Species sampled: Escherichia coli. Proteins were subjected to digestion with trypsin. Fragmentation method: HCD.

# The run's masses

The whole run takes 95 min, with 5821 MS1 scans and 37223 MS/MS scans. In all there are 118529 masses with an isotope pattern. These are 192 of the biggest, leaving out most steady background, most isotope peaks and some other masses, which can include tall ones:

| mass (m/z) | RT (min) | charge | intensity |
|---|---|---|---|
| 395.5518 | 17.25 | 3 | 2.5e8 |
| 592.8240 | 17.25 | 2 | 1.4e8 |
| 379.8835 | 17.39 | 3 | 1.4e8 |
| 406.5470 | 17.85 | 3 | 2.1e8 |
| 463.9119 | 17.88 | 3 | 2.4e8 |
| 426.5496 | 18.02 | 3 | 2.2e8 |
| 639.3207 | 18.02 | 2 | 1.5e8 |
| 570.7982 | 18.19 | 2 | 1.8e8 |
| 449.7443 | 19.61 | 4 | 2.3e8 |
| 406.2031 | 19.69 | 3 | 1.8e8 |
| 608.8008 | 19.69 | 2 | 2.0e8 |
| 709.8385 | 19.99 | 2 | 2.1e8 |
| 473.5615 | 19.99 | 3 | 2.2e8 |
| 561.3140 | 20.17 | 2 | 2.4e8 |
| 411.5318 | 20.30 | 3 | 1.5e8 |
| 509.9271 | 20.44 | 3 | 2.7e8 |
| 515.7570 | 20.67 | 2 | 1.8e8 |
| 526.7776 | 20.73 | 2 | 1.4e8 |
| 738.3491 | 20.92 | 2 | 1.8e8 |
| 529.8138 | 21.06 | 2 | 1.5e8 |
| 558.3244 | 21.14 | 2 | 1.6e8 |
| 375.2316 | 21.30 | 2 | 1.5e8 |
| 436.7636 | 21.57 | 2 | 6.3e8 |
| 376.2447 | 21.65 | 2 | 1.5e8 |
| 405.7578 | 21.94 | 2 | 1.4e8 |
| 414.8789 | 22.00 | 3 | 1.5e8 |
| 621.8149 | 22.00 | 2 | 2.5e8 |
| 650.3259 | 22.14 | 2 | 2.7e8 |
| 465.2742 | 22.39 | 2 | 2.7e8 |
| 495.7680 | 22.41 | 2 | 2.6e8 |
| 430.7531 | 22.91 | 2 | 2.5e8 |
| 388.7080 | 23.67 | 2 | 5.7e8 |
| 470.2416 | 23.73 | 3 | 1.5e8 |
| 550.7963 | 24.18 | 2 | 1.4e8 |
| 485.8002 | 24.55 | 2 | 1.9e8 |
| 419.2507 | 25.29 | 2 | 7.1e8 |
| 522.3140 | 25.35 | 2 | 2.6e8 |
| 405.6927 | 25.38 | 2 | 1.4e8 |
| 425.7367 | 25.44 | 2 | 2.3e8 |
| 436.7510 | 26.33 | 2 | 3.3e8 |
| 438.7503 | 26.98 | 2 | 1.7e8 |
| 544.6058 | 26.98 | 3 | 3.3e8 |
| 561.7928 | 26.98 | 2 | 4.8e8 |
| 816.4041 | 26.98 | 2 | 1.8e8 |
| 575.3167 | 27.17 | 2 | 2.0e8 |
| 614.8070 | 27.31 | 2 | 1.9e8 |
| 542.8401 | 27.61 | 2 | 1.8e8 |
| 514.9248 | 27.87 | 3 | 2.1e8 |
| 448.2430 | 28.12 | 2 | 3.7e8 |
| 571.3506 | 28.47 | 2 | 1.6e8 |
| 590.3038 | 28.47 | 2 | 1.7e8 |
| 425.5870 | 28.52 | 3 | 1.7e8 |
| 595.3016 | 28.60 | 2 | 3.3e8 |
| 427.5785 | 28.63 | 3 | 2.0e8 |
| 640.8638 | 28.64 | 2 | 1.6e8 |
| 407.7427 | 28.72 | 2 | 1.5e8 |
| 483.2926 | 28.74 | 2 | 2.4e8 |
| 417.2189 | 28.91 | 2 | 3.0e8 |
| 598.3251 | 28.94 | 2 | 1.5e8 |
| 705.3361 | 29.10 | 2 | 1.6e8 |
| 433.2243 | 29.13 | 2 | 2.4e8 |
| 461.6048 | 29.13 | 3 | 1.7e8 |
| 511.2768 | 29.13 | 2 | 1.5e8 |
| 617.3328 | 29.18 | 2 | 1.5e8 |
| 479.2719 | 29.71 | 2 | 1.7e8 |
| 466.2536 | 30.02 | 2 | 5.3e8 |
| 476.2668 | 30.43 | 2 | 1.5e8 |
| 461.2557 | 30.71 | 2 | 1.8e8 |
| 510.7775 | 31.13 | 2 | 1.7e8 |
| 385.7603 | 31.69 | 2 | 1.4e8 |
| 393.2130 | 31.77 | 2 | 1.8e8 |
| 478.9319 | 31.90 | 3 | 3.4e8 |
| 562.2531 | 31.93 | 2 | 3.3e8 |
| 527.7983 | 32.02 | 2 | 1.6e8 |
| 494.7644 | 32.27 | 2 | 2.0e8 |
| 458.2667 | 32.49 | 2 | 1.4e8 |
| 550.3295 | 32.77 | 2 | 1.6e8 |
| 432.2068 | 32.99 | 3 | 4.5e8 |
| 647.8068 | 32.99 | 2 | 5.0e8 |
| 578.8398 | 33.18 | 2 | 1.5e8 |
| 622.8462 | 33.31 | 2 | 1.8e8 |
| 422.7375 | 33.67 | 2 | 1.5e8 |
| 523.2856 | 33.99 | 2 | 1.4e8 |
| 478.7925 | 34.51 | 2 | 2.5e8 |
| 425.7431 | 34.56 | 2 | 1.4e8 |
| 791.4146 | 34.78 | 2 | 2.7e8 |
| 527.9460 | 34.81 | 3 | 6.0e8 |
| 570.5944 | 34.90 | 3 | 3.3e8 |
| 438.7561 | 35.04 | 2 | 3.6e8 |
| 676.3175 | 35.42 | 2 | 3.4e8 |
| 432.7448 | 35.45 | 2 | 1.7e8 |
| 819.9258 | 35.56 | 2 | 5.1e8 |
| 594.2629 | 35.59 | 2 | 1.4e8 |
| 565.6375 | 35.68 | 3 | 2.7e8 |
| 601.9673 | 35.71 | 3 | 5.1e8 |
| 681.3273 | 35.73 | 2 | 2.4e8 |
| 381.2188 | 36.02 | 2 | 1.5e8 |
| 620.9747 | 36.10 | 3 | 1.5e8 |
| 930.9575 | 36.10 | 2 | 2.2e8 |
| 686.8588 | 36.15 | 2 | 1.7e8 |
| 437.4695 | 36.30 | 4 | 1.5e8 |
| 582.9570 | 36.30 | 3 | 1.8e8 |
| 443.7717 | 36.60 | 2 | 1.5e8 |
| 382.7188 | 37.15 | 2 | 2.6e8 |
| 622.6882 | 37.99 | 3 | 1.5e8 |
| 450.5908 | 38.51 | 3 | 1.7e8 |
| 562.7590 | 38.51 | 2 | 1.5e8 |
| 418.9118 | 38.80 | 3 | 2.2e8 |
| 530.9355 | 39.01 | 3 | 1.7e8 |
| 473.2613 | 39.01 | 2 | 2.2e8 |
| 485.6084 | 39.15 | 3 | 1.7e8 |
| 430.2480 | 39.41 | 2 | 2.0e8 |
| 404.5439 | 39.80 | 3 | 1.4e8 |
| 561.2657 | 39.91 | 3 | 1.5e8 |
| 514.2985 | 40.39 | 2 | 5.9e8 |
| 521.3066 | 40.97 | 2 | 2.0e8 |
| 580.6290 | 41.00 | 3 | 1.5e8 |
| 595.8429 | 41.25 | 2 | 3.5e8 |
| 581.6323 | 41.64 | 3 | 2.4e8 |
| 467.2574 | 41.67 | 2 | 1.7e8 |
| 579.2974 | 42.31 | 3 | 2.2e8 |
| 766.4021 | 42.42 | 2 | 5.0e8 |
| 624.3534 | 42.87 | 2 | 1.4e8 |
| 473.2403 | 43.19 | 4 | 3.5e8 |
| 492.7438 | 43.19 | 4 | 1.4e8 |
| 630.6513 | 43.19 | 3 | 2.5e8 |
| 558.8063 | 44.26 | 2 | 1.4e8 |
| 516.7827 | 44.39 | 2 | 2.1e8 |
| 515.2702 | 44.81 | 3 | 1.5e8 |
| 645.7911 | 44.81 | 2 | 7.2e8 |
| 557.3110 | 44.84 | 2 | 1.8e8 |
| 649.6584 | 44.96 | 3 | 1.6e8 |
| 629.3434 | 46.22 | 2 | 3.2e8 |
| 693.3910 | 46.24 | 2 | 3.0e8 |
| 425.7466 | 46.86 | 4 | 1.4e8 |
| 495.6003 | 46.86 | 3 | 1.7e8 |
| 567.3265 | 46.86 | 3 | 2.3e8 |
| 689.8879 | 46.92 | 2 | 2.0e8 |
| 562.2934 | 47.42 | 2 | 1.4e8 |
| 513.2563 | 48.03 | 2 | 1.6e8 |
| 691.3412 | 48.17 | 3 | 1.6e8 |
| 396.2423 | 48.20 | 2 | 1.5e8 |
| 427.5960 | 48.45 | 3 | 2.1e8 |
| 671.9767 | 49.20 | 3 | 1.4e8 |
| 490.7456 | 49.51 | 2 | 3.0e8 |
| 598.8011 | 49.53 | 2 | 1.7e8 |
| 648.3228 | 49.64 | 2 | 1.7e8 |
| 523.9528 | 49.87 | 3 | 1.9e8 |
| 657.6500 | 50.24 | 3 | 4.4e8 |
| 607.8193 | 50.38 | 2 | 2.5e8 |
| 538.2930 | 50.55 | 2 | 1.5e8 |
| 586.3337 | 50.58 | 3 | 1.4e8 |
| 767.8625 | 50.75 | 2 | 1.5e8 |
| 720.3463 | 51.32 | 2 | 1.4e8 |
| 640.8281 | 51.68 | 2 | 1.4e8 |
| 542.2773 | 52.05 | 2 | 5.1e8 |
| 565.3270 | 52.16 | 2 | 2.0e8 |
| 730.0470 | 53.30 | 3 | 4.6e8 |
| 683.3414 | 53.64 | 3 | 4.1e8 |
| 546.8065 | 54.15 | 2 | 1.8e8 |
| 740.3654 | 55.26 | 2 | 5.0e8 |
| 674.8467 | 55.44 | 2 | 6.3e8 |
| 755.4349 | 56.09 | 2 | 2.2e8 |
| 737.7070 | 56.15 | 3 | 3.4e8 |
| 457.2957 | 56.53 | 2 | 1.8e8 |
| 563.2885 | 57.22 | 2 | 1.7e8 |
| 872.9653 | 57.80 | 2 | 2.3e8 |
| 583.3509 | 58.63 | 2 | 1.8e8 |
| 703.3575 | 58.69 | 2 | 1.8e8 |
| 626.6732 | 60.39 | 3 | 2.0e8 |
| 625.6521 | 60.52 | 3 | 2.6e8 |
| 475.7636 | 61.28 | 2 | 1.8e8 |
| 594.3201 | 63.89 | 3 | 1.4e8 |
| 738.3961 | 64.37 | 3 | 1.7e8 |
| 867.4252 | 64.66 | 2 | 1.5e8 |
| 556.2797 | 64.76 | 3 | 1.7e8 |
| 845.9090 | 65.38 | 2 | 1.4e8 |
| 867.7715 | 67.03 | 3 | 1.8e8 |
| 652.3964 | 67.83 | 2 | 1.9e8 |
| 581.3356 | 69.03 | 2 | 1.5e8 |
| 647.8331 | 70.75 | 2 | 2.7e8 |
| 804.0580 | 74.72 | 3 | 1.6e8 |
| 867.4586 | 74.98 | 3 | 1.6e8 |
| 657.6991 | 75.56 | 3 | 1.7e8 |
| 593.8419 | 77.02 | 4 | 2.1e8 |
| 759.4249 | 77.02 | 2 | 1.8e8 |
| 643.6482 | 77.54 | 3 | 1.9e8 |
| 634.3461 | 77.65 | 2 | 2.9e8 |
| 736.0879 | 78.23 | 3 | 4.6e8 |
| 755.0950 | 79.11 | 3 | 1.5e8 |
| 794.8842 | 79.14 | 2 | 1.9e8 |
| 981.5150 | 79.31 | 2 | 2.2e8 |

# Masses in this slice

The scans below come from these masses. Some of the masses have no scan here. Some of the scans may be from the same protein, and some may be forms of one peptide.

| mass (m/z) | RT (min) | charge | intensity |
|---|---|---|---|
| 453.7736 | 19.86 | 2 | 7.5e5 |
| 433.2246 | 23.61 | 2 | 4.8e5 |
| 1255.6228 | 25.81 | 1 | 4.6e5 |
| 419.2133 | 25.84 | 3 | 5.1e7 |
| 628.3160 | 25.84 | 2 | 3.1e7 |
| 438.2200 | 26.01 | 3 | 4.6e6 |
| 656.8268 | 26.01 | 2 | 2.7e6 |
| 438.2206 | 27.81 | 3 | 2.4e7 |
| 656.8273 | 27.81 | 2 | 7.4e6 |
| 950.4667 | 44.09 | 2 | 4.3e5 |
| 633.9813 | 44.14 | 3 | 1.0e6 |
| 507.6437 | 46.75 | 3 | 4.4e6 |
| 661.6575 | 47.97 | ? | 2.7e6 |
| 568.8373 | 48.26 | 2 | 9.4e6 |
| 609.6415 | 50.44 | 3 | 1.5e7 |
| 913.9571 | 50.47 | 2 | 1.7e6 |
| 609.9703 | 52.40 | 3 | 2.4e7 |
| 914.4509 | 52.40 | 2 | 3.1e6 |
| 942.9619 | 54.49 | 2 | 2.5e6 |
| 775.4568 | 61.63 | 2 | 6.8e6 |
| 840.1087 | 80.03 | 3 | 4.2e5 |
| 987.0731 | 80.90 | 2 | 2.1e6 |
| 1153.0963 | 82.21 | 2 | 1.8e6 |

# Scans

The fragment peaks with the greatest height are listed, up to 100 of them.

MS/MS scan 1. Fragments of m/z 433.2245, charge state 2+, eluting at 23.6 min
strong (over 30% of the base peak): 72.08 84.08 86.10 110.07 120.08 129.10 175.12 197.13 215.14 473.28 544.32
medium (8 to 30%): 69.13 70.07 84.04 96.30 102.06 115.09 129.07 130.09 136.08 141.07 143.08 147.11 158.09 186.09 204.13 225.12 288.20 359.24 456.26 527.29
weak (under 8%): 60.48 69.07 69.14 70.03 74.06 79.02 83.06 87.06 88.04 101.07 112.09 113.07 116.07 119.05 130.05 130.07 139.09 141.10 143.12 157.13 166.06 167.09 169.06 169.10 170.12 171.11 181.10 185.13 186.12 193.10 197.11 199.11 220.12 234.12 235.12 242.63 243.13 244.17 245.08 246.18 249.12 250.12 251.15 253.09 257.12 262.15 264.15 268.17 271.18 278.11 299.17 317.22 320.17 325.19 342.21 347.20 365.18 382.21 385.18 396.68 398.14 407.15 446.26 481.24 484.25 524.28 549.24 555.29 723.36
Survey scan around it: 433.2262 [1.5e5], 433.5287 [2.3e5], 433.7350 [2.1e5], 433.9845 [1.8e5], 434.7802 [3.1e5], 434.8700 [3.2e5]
Proposed peptide: [+57.0215]-AAGYELGK
ID confidence: 0.30
Could also be: nothing close
Protein: Enolase (eno, P0A6Q1), if the peptide is right
Fragment matches:
84.04  imm(E-H2O)
84.08  imm(K-NH3)
86.10  imm(L/I)
101.07  a1
102.06  imm(E)
129.07  b1
129.10  y1-H2O
130.09  y1-NH3
136.08  imm(Y)
147.11  y1
186.12  y2-H2O
204.13  y2
257.12  b3
317.22  y3
446.26  y4

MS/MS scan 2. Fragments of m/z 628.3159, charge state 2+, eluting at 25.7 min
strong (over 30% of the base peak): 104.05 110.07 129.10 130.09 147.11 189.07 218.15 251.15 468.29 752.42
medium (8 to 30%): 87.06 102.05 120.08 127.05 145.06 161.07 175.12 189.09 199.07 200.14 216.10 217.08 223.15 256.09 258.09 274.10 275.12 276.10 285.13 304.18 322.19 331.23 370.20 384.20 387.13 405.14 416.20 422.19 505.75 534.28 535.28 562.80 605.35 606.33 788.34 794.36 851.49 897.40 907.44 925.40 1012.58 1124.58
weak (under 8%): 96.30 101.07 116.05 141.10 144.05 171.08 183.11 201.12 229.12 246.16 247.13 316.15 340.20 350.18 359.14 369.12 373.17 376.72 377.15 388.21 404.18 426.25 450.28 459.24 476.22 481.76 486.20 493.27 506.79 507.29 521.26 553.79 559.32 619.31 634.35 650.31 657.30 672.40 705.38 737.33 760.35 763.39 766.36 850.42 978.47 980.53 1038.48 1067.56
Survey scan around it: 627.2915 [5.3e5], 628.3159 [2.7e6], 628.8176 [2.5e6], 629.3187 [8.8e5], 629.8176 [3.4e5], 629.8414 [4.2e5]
Proposed peptide: MGSEVFHHLAK
ID confidence: 0.99
Could also be: nothing close
Protein: Enolase (eno, P0A6Q1)
Fragment matches:
102.05  imm(E)
104.05  imm(M)
110.07  imm(H)
120.08  imm(F)
127.05  internal-GS-H2O
129.10  y1-H2O
130.09  y1-NH3
145.06  internal-GS
147.11  y1
161.07  a2
189.07  b2
189.09  internal-SE-CO
199.07  internal-SE-H2O
200.14  y2-H2O
201.12  y2-NH3
217.08  internal-SE
218.15  y2
223.15  internal-HL-CO
229.12  internal-EV
247.13  internal-HH-CO
251.15  internal-HL
256.09  internal-GSE-H2O
258.09  b3-H2O
274.10  internal-GSE
275.12  internal-HH
276.10  b3
285.13  internal-FH
316.15  internal-SEV
322.19  internal-HLA
331.23  y3
373.17  internal-GSEV
376.72  y6^2
377.15  a4
384.20  internal-VFH
387.13  b4-H2O
388.21  internal-HHL
405.14  b4
422.19  internal-FHH
426.25  y7^2
450.28  y4-H2O
459.24  internal-HHLA
468.29  y4
481.76  y8-H2O^2
486.20  b5-H2O
521.26  internal-VFHH
534.28  y9^2
535.28  internal-FHHL
553.79  y10-H2O^2
562.80  y10^2
605.35  y5
619.31  prec-H2O^2
752.42  y6
760.35  a7
788.34  b7
851.49  y7
897.40  a8
925.40  b8
980.53  y8
1038.48  b9
1067.56  y9
1124.58  y10

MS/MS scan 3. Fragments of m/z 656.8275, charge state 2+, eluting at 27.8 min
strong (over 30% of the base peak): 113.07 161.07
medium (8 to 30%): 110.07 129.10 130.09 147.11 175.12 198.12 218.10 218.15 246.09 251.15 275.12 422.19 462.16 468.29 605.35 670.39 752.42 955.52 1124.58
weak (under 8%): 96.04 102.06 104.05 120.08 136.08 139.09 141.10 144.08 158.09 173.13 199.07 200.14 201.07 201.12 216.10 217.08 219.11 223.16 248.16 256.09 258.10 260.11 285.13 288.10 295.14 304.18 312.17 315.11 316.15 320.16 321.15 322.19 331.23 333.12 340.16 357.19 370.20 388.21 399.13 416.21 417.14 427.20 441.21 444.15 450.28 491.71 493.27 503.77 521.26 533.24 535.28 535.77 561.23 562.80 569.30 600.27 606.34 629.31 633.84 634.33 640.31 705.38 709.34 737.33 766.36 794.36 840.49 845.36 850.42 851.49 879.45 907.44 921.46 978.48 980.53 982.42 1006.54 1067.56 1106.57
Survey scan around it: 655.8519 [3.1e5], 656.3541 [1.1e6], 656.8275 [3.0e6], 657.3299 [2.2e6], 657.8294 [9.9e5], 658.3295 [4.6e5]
Against scan 2, the neutral mass is about 57.02 Da heavier. Recurring here: that scan's y4, y5, y6, y7, y8, y9, y10 and y10^2. Moved by the same mass: scan 2's b2 to 246.09, b3 to 333.12, b4 to 462.16, b7 to 845.36, b8 to 982.42.
Proposed peptide: [+57.0215]-MGSEVFHHLAK
ID confidence: 0.85
Could also be: M[+57.0215]GSEVFHHLAK - 0.05
Localization is not certain.
Protein: Enolase (eno, P0A6Q1)
Fragment matches for the leading candidate:
102.06  imm(E)
104.05  imm(M)
110.07  imm(H)
120.08  imm(F)
129.10  y1-H2O
130.09  y1-NH3
147.11  y1
161.07  a1
199.07  internal-SE-H2O
200.14  y2-H2O
201.12  y2-NH3
217.08  internal-SE
218.10  a2
218.15  y2
223.16  internal-HL-CO
246.09  b2
251.15  internal-HL
275.12  internal-HH
315.11  b3-H2O
316.15  internal-SEV
322.19  internal-HLA
331.23  y3
333.12  b3
388.21  internal-HHL
422.19  internal-FHH
444.15  b4-H2O
450.28  y4-H2O
462.16  b4
468.29  y4
491.71  b8^2
521.26  internal-VFHH
533.24  a5
535.28  internal-FHHL
561.23  b5
562.80  y10^2
605.35  y5
752.42  y6
845.36  b7
851.49  y7
980.53  y8
982.42  b8
1067.56  y9
1106.57  y10-H2O
1124.58  y10

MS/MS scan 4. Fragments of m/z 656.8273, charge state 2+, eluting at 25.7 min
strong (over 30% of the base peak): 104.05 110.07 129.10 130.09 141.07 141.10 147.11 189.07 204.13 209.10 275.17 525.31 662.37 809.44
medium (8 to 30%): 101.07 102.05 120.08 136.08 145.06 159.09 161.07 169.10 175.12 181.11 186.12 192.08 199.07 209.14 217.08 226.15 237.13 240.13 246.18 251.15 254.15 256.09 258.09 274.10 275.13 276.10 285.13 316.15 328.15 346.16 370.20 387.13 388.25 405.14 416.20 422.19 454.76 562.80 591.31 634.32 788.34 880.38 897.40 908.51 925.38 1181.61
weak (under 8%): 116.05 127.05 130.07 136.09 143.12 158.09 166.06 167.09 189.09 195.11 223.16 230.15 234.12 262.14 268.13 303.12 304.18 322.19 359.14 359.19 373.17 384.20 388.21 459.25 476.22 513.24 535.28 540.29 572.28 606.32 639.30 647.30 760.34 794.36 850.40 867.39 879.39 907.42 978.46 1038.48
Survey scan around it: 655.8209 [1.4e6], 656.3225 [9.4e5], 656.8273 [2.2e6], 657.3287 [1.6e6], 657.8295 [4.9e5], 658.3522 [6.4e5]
Proposed peptide: unassigned

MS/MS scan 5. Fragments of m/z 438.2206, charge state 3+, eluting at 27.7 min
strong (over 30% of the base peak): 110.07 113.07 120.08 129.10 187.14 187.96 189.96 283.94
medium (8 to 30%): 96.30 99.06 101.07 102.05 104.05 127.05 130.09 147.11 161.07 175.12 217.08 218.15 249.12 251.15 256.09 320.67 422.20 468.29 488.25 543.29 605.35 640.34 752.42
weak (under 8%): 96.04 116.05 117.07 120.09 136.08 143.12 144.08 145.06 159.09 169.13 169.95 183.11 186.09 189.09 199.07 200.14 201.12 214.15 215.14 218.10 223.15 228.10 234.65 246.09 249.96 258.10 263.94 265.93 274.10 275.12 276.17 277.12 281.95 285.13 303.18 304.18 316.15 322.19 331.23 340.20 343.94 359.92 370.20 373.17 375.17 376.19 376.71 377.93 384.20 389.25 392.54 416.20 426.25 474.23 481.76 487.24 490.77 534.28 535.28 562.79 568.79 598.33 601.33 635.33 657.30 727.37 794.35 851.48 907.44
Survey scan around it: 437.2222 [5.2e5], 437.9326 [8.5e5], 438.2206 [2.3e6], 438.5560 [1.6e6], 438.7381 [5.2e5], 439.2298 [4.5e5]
The same neutral mass as scan 3, in a different charge state and at about the same time. Shared peaks include scan 3's y1, y2, y3, y4, y5, y6, y7 and y10^2.
Proposed peptide: [+57.0215]-MGSEVFHHLAK
ID confidence: 0.85
Could also be: nothing close
Protein: Enolase (eno, P0A6Q1)
Fragment matches:
102.05  imm(E)
104.05  imm(M)
110.07  imm(H)
120.08  imm(F)
129.10  y1-H2O
130.09  y1-NH3
147.11  y1
161.07  a1
200.14  y2-H2O
201.12  y2-NH3
218.10  a2
218.15  y2
234.65  y4^2
246.09  b2
256.09  internal-GSE-H2O
274.10  internal-GSE
303.18  y5^2
316.15  internal-SEV
322.19  internal-HLA
331.23  y3
373.17  internal-GSEV
376.19  internal-EVF
376.71  y6^2
384.20  internal-VFH
422.20  internal-FHH
426.25  y7^2
468.29  y4
481.76  y8-H2O^2
490.77  y8^2
534.28  y9^2
535.28  internal-FHHL
562.79  y10^2
605.35  y5
752.42  y6
851.48  y7

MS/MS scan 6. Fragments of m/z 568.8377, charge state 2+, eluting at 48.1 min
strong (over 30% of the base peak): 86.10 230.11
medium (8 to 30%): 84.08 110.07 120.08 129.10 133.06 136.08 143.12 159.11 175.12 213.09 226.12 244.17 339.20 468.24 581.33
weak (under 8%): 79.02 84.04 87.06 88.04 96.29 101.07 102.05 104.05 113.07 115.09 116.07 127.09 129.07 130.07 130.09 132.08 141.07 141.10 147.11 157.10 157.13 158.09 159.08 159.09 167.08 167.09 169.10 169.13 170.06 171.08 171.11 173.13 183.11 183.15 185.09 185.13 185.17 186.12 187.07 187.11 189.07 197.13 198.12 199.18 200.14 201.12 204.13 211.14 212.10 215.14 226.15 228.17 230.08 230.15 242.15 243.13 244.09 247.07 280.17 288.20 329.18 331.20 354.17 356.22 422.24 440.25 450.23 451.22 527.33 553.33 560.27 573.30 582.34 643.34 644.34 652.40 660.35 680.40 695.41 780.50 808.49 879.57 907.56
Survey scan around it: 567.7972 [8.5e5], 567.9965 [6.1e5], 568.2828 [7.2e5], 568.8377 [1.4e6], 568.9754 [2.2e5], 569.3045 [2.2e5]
Proposed peptide: TQAIPALPTPK
ID confidence: 0.90
Could also be: nothing close
Protein: Ribosomal RNA small subunit methyltransferase F (rsmF, Q8XCL9)
Fragment matches:
84.04  imm(Q-NH3)
84.08  imm(K-NH3)
86.10  imm(L/I)
101.07  imm(Q)
129.10  y1-H2O
130.09  y1-NH3
147.11  y1
212.10  b2-H2O
213.09  b2-NH3
230.11  b2
244.17  y2
695.41  b7
907.56  y9

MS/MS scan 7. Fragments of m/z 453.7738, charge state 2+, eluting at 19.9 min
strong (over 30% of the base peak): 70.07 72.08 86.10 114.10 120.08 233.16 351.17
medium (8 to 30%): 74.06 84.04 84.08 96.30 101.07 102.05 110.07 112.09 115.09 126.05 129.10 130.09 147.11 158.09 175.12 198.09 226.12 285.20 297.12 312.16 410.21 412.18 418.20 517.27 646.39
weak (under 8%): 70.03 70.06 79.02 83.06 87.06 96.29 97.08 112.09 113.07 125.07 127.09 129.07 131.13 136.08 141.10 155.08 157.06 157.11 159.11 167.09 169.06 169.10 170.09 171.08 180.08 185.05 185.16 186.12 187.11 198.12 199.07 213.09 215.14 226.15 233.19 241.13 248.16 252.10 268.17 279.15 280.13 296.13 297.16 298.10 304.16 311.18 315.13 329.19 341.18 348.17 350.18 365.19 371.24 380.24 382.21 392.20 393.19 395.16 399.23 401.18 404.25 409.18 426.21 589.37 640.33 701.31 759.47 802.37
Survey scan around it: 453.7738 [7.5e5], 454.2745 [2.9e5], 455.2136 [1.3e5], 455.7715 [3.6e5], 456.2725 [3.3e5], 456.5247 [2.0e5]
Proposed peptide: FLGK[+57.0215]GVTK
ID confidence: 0.75
Could also be: nothing close
Protein: Enolase (eno, P0A6Q1), if the peptide is right
Fragment matches:
72.08  imm(V)
74.06  imm(T)
84.08  imm(K-NH3)
86.10  imm(L/I)
120.08  imm(F)
129.10  y1-H2O
130.09  y1-NH3
147.11  y1
233.16  a2
248.16  y2
380.24  y7^2
399.23  internal-GK[+57.0215]GV
404.25  y4
589.37  y5
646.39  y6
759.47  y7

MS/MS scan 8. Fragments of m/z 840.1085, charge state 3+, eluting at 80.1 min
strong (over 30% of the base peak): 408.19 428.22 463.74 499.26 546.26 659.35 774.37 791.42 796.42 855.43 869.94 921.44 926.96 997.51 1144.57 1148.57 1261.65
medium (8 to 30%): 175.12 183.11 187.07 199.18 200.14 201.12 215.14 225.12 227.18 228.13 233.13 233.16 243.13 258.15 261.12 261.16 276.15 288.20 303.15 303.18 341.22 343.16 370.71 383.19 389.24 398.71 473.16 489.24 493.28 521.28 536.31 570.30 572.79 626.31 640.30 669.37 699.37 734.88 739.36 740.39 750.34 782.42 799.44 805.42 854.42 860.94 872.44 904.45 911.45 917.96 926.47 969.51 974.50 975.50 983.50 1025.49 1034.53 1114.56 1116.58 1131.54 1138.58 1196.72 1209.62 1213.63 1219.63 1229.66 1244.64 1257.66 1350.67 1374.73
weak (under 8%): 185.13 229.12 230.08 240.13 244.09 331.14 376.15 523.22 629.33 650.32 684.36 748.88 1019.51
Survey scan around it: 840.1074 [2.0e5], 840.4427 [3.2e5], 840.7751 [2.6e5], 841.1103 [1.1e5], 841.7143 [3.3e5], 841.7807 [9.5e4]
Proposed peptide: [+57.0215]-RLGGEVADAAFIINLFDLGGEQR
ID confidence: 0.55
Could also be: RLGGE[+57.0215]VADAAFIINLFDLGGEQR - 0.05
Localization is not certain.
Protein: Adenine phosphoribosyltransferase (apt, Q8XD48), if the peptide is right
Fragment matches for the leading candidate:
175.12  y1
187.07  internal-GE
199.18  internal-II-CO
200.14  internal-IN-CO
201.12  internal-EV-CO
227.18  internal-II
228.13  internal-IN
229.12  internal-EV
233.16  internal-FI-CO
244.09  internal-GGE
261.16  internal-FI
303.18  y2
341.22  internal-IIN
343.16  internal-GGEV
370.71  b7^2
428.22  b8^2
463.74  b9^2
489.24  y4
499.26  b10^2
546.26  y5
570.30  b5
572.79  b11^2
629.33  b12^2
659.35  y6
669.37  b6
774.37  y7
799.44  b15^2
855.43  b8
921.44  y8
926.47  b9
969.51  a10
997.51  b10
1034.53  y9
1116.58  a11
1131.54  y10-NH3
1144.57  b11
1148.57  y10
1229.66  a12
1244.64  y11-NH3
1257.66  b12
1261.65  y11
1374.73  y12

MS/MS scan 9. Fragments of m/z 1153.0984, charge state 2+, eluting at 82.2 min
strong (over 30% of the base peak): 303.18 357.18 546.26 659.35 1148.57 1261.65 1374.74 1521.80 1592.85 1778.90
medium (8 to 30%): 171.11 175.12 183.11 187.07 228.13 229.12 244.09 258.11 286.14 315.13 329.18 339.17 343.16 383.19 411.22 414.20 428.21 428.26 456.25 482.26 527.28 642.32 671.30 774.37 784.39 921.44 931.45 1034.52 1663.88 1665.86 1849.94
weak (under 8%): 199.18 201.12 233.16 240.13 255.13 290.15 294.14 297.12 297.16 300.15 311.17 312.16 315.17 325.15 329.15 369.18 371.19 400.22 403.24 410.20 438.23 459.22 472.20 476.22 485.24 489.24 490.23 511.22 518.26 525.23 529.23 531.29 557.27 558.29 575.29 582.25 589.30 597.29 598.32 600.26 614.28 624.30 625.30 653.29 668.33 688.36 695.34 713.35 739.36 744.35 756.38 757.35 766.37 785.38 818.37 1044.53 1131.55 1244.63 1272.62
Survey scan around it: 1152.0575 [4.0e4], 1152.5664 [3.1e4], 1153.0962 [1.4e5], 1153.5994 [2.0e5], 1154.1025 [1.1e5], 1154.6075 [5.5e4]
Proposed peptide: LGGEVADAAFIINLFDLGGEQR
ID confidence: 0.99
Could also be: nothing close
Protein: Adenine phosphoribosyltransferase (apt, Q8XD48)
Fragment matches:
171.11  b2
175.12  y1
187.07  internal-GE
201.12  internal-EV-CO
228.13  b3
229.12  internal-EV
244.09  internal-GGE
258.11  internal-EQ
286.14  internal-GEV
290.15  internal-AAF
297.12  internal-GEQ-H2O
300.15  internal-EVA
303.18  y2
315.13  internal-GEQ
329.15  internal-ADAA
329.18  a4
339.17  b4-H2O
343.16  internal-GGEV
357.18  b4
403.24  internal-AAFI
438.23  b5-H2O
456.25  b5
489.24  y4
527.28  b6
529.23  y5-NH3
546.26  y5
624.30  b7-H2O
659.35  y6
695.34  b8-H2O
756.38  a9
766.37  b9-H2O
774.37  y7
784.39  b9
921.44  y8
931.45  b10
1034.52  y9
1044.53  b11
1131.55  y10-NH3
1148.57  y10
1244.63  y11-NH3
1261.65  y11
1374.74  y12
1521.80  y13
1592.85  y14
1663.88  y15
1778.90  y16
1849.94  y17

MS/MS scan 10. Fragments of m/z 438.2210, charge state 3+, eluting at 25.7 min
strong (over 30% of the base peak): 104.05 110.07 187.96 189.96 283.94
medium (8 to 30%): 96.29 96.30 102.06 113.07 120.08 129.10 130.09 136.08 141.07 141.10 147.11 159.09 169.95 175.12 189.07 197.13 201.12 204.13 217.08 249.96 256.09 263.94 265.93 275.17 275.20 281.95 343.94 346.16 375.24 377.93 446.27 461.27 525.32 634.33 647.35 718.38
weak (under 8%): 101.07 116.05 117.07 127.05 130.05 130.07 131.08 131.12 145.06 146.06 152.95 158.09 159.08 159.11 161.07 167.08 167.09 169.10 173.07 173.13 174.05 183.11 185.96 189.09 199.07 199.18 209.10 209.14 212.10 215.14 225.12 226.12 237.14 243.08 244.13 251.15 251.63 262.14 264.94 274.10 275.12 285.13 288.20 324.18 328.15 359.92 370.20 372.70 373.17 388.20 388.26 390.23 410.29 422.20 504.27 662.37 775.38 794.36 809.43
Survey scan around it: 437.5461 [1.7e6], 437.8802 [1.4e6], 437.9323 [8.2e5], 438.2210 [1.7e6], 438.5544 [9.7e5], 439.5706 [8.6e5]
Proposed peptide: no confident match

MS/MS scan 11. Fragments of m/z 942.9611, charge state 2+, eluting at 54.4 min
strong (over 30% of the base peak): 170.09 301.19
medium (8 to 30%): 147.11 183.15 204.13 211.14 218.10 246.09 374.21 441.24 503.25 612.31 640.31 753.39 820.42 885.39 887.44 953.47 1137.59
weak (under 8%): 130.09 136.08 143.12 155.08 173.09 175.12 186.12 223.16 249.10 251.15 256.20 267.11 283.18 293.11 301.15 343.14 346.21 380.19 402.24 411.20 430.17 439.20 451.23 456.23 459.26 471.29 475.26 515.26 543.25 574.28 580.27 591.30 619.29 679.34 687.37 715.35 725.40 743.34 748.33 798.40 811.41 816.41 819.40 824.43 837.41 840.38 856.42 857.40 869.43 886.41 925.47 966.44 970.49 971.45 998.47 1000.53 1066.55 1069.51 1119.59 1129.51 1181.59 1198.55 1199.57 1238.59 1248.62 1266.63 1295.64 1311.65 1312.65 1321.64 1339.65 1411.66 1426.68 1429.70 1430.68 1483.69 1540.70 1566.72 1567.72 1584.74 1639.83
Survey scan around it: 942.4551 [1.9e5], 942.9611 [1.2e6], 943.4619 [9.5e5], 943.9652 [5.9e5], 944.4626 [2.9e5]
Proposed peptide: [+42.0106]-GM[+15.9949]PLYEHIAELNGTPGK
ID confidence: 0.40
Could also be: nothing close
Protein: Enolase (eno, P0A6Q1), if the peptide is right
Fragment matches:
130.09  y1-NH3
136.08  imm(Y)
147.11  y1
186.12  y2-H2O
204.13  y2
283.18  y3-H2O
301.19  y3
374.21  internal-PLY
380.19  internal-EHI
402.24  y4
430.17  internal-YEH
439.20  b4-H2O
441.24  y5-H2O
451.23  internal-EHIA
459.26  y5
503.25  internal-PLYE
640.31  internal-PLYEH
753.39  internal-PLYEHI
798.40  y8-NH3
811.41  y15-NH3^2
869.43  y9-NH3
1119.59  y11-NH3
1248.62  y12-NH3
1426.68  b12
1483.69  b13
1566.72  b14-H2O
1567.72  b14-NH3
1584.74  b14

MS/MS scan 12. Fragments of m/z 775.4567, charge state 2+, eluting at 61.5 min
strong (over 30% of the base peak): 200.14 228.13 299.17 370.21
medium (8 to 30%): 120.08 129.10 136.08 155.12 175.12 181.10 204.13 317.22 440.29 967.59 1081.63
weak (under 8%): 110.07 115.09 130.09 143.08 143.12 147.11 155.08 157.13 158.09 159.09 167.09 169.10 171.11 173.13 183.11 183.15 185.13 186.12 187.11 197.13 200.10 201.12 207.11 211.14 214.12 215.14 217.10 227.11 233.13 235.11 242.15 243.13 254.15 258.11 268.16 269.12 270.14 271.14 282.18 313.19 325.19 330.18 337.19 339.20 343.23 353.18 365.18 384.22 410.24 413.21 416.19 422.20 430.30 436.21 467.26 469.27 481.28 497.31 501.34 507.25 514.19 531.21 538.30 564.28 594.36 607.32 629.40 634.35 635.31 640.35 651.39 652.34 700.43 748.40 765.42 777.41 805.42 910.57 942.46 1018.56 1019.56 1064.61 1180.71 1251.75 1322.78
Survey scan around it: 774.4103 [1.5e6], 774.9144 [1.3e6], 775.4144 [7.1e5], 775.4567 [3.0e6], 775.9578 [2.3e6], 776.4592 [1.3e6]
Proposed peptide: [+57.0215]-AVAAVNGPIAQALIGK
ID confidence: 0.75
Could also be: nothing close
Protein: Enolase (eno, P0A6Q1), if the peptide is right
Fragment matches:
115.09  internal-AA-CO
129.10  y1-H2O
130.09  y1-NH3
143.08  internal-AA
143.12  internal-VA-CO
147.11  y1
155.08  internal-GP
157.13  internal-IA-CO
171.11  internal-VA
183.15  internal-PI-CO
185.13  internal-IA
186.12  y2-H2O
187.11  y2-NH3
200.10  internal-AQ
200.14  a2
204.13  y2
211.14  internal-PI
214.12  internal-VN
228.13  b2
242.15  internal-VAA
268.16  internal-GPI
269.12  internal-NGP
271.14  internal-VNG
282.18  internal-PIA
299.17  b3
313.19  internal-IAQ
317.22  y3
339.20  internal-GPIA
370.21  b4
384.22  internal-IAQA
410.24  internal-PIAQ
430.30  y4
481.28  internal-PIAQA
501.34  y5
594.36  internal-PIAQAL
629.40  y6
700.43  y7
910.57  y9
967.59  y10
1064.61  y11-NH3
1081.63  y11
1180.71  y12
1251.75  y13
1322.78  y14

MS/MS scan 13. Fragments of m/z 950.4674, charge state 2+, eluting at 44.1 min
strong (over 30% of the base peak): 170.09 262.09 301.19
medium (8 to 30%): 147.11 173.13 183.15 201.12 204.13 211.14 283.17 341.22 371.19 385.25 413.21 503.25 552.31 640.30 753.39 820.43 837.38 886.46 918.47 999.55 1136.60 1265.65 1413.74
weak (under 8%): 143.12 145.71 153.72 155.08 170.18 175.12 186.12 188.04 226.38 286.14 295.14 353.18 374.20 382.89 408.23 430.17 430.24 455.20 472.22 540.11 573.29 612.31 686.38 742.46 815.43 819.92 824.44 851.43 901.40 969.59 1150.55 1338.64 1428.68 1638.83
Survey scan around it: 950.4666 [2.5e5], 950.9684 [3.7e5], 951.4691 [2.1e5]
Proposed peptide: [+57.0215]-GM[+15.9949]PLYEHIAELNGTPGK
ID confidence: 0.90
Could also be: nothing close
Protein: Enolase (eno, P0A6Q1)
Fragment matches:
147.11  y1
183.15  internal-PL-CO
186.12  y2-H2O
204.13  y2
211.14  internal-PL
262.09  b2
283.17  y3-H2O
295.14  b3-CH4SO
301.19  y3
408.23  b4-CH4SO
430.17  internal-YEH
472.22  b4
503.25  internal-PLYE
573.29  y6
640.30  internal-PLYEH
686.38  y7
753.39  internal-PLYEHI
815.43  y8
819.92  y15^2
820.43  y15^2 13C
837.38  b7-CH4SO
886.46  y9
901.40  b7
918.47  prec-CH4SO^2
999.55  y10
1136.60  y11
1150.55  b10-CH4SO
1265.65  y12
1638.83  y15

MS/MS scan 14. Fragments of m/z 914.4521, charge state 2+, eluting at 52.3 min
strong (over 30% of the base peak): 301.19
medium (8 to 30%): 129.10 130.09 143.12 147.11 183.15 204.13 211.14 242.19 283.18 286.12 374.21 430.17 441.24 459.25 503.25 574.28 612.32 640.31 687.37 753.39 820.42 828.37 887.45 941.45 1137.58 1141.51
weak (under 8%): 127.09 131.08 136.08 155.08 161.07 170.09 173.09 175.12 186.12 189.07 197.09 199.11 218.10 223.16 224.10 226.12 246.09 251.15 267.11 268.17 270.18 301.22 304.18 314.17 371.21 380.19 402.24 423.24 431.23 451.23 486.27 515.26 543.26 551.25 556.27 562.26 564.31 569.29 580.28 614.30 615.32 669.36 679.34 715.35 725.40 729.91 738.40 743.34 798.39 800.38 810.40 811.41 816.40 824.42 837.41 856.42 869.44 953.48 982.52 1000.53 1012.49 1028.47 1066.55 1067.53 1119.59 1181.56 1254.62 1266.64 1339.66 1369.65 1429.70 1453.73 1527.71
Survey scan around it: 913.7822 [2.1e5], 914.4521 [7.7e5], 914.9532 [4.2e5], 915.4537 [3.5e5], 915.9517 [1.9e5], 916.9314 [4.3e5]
Relative to scan 13, the neutral mass is about 72.03 Da lighter. Recurring here: that scan's y1, y2 and y3.
Proposed peptide: GMPLYEHIAELN[+0.9840]GTPGK
ID confidence: 0.99
Could also be: nothing close
Protein: Enolase (eno, P0A6Q1)
Fragment matches:
127.09  internal-PG-CO
129.10  y1-H2O
130.09  y1-NH3
136.08  imm(Y)
147.11  y1
155.08  internal-PG
161.07  a2
183.15  internal-PL-CO
186.12  y2-H2O
189.07  b2
199.11  internal-TP
204.13  y2
211.14  internal-PL
223.16  internal-HI-CO
251.15  internal-HI
267.11  internal-EH
283.18  y3-H2O
286.12  b3
301.19  y3
314.17  internal-IAE
374.21  internal-PLY
380.19  internal-EHI
402.24  y4
430.17  internal-YEH
441.24  y5-H2O
451.23  internal-EHIA
459.25  y5
503.25  internal-PLYE
543.26  internal-LYEH
556.27  y6-H2O
562.26  b5
569.29  y11^2
574.28  y6
640.31  internal-PLYEH
669.36  y7-H2O
687.37  y7
715.35  y13^2
753.39  internal-PLYEHI
798.39  y8-H2O
800.38  a7
811.41  y15-H2O^2
816.40  y8
820.42  y15^2
828.37  b7
869.44  y9-H2O
887.45  y9
941.45  b8
982.52  y10-H2O
1000.53  y10
1012.49  b9
1119.59  y11-H2O
1137.58  y11
1254.62  b11
1266.64  y12
1369.65  b12
1429.70  y13
1527.71  b14

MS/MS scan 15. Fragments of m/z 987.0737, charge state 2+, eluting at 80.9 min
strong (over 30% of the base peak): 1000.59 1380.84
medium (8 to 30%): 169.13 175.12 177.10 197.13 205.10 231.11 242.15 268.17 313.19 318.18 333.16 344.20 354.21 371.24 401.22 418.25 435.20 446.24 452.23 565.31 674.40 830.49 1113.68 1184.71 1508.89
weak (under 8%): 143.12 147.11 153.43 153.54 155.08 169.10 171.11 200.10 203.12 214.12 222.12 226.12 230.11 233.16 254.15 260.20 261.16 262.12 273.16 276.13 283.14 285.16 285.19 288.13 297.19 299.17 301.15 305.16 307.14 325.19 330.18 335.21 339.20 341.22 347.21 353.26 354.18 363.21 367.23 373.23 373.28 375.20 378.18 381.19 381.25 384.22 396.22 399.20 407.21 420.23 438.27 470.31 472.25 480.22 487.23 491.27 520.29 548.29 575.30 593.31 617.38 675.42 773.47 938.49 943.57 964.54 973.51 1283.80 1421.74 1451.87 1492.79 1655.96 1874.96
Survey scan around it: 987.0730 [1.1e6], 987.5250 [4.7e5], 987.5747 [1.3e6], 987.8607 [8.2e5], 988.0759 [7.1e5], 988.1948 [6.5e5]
Proposed peptide: GFLFGAPVALGLGVGFVPVR
ID confidence: 0.99
Could also be: nothing close
Protein: Adenine phosphoribosyltransferase (apt, Q8XD48)
Fragment matches:
143.12  internal-VA-CO
169.10  internal-AP
169.13  internal-PV-CO
171.11  internal-VA
175.12  y1
177.10  a2
197.13  internal-PV
205.10  b2
214.12  internal-GVG
226.12  internal-GAP
233.16  internal-FL-CO
242.15  internal-ALG
261.16  internal-FL
268.17  internal-APV
276.13  internal-FGA
318.18  b3
325.19  internal-GAPV
339.20  internal-APVA
341.22  internal-VALG
344.20  internal-FVP
354.21  y3-NH3
371.24  y3
381.25  internal-PVAL
401.22  internal-GFVP
438.27  internal-PVALG
470.31  y4
565.31  a6
575.30  b6-H2O
593.31  b6
617.38  y5
674.40  y6
773.47  y7
830.49  y8
943.57  y9
1000.59  y10
1113.68  y11
1184.71  y12
1380.84  y14
1451.87  y15
1508.89  y16
1655.96  y17
Probable second peptide in the scan: FGVSAAAAVAVAAGPVEAAEEKTEFDVILK, charge 3, m/z 987.53; its peaks: y1 147.11, y2 260.20, y3 373.28, y8 964.54, y12 1421.74, y13 1492.79, y17 1874.96

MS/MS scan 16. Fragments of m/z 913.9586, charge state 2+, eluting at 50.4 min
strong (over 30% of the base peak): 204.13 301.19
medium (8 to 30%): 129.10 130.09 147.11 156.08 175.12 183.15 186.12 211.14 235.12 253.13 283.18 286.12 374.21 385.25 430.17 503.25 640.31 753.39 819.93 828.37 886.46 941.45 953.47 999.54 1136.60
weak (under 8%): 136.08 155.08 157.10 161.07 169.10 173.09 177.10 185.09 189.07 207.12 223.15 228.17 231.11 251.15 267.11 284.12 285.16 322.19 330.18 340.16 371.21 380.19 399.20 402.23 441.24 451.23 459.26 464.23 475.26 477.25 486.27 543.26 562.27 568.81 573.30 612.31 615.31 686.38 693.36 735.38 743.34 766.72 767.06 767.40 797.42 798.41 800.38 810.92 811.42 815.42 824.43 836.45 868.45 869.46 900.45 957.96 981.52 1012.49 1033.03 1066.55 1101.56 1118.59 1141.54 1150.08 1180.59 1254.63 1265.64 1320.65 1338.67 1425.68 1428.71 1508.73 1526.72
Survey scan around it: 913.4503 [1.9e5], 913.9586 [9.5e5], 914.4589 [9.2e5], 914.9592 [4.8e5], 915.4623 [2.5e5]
Relative to scan 14, this peptide measures about 0.99 Da lighter. The peaks in common include that scan's b8, b9, b11, y1, y2, y3, y4 and y5. Moved by the same mass: scan 14's b14 to 1526.72, y6 to 573.30, y7 to 686.38, y8 to 815.42, y9 to 886.46.
Proposed peptide: GMPLYEHIAELNGTPGK
ID confidence: 0.99
Could also be: nothing close
Protein: Enolase (eno, P0A6Q1)
Fragment matches:
129.10  y1-H2O
130.09  y1-NH3
136.08  imm(Y)
147.11  y1
155.08  internal-PG
161.07  a2
183.15  internal-PL-CO
186.12  y2-H2O
189.07  b2
204.13  y2
211.14  internal-PL
223.15  internal-HI-CO
251.15  internal-HI
267.11  internal-EH
283.18  y3-H2O
285.16  internal-LNG
286.12  b3
301.19  y3
322.19  internal-HIA
371.21  a4
374.21  internal-PLY
380.19  internal-EHI
399.20  b4
402.23  y4
430.17  internal-YEH
441.24  y5-H2O
451.23  internal-EHIA
459.26  y5
503.25  internal-PLYE
543.26  internal-LYEH
562.27  b5
568.81  y11^2
573.30  y6
640.31  internal-PLYEH
686.38  y7
753.39  internal-PLYEHI
797.42  y8-H2O
800.38  a7
810.92  y15-H2O^2
811.42  y15-NH3^2
815.42  y8
819.93  y15^2
828.37  b7
868.45  y9-H2O
869.46  y9-H2O 13C
886.46  y9
941.45  b8
999.54  y10
1012.49  b9
1118.59  y11-H2O
1136.60  y11
1141.54  b10
1254.63  b11
1265.64  y12
1425.68  b13
1428.71  y13
1508.73  b14-H2O
1526.72  b14

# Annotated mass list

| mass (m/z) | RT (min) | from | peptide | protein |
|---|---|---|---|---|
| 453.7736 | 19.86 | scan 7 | FLGK[+57.0215]GVTK (uncertain) | eno, if the peptide is right |
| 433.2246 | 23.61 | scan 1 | [+57.0215]-AAGYELGK (only a guess) | eno, if the peptide is right |
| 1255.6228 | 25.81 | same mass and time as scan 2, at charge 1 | MGSEVFHHLAK | eno |
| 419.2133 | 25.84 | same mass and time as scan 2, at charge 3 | MGSEVFHHLAK | eno |
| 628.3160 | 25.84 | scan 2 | MGSEVFHHLAK | eno |
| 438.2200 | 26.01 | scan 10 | unlabelled | - |
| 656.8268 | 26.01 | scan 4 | unlabelled | - |
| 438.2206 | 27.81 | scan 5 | [+57.0215]-MGSEVFHHLAK | eno |
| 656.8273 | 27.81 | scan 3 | [+57.0215]-MGSEVFHHLAK (site uncertain) | eno |
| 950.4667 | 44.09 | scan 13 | [+57.0215]-GM[+15.9949]PLYEHIAELNGTPGK | eno |
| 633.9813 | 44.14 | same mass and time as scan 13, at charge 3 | [+57.0215]-GM[+15.9949]PLYEHIAELNGTPGK | eno |
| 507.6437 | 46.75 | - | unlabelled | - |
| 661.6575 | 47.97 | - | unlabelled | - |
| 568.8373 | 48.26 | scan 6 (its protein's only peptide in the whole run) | TQAIPALPTPK | rsmF (rests on one peptide) |
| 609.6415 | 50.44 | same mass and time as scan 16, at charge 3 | GMPLYEHIAELNGTPGK | eno |
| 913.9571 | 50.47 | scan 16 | GMPLYEHIAELNGTPGK | eno |
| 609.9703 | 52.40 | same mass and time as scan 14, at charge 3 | GMPLYEHIAELN[+0.9840]GTPGK | eno |
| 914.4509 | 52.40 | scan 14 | GMPLYEHIAELN[+0.9840]GTPGK | eno |
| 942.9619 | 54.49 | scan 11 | [+42.0106]-GM[+15.9949]PLYEHIAELNGTPGK (only a guess) | eno, if the peptide is right |
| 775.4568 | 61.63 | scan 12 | [+57.0215]-AVAAVNGPIAQALIGK (uncertain) | eno, if the peptide is right |
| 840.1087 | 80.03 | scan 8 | [+57.0215]-RLGGEVADAAFIINLFDLGGEQR (uncertain) | apt, if the peptide is right |
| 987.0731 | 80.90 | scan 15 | GFLFGAPVALGLGVGFVPVR | apt |
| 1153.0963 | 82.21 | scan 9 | LGGEVADAAFIINLFDLGGEQR | apt |

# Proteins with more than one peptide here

- Scans 2, 3, 5, 13, 14 and 16: 2 peptides of Enolase (eno, P0A6Q1). These scans cover residues 127-143 and 185-195 of its 432 residues. Scans 1, 7, 11 and 12 may belong here too.
- Scans 9 and 15: 2 peptides of Adenine phosphoribosyltransferase (apt, Q8XD48). These scans cover residues 67-86 and 145-166 of its 183 residues. Scan 8 may belong here too.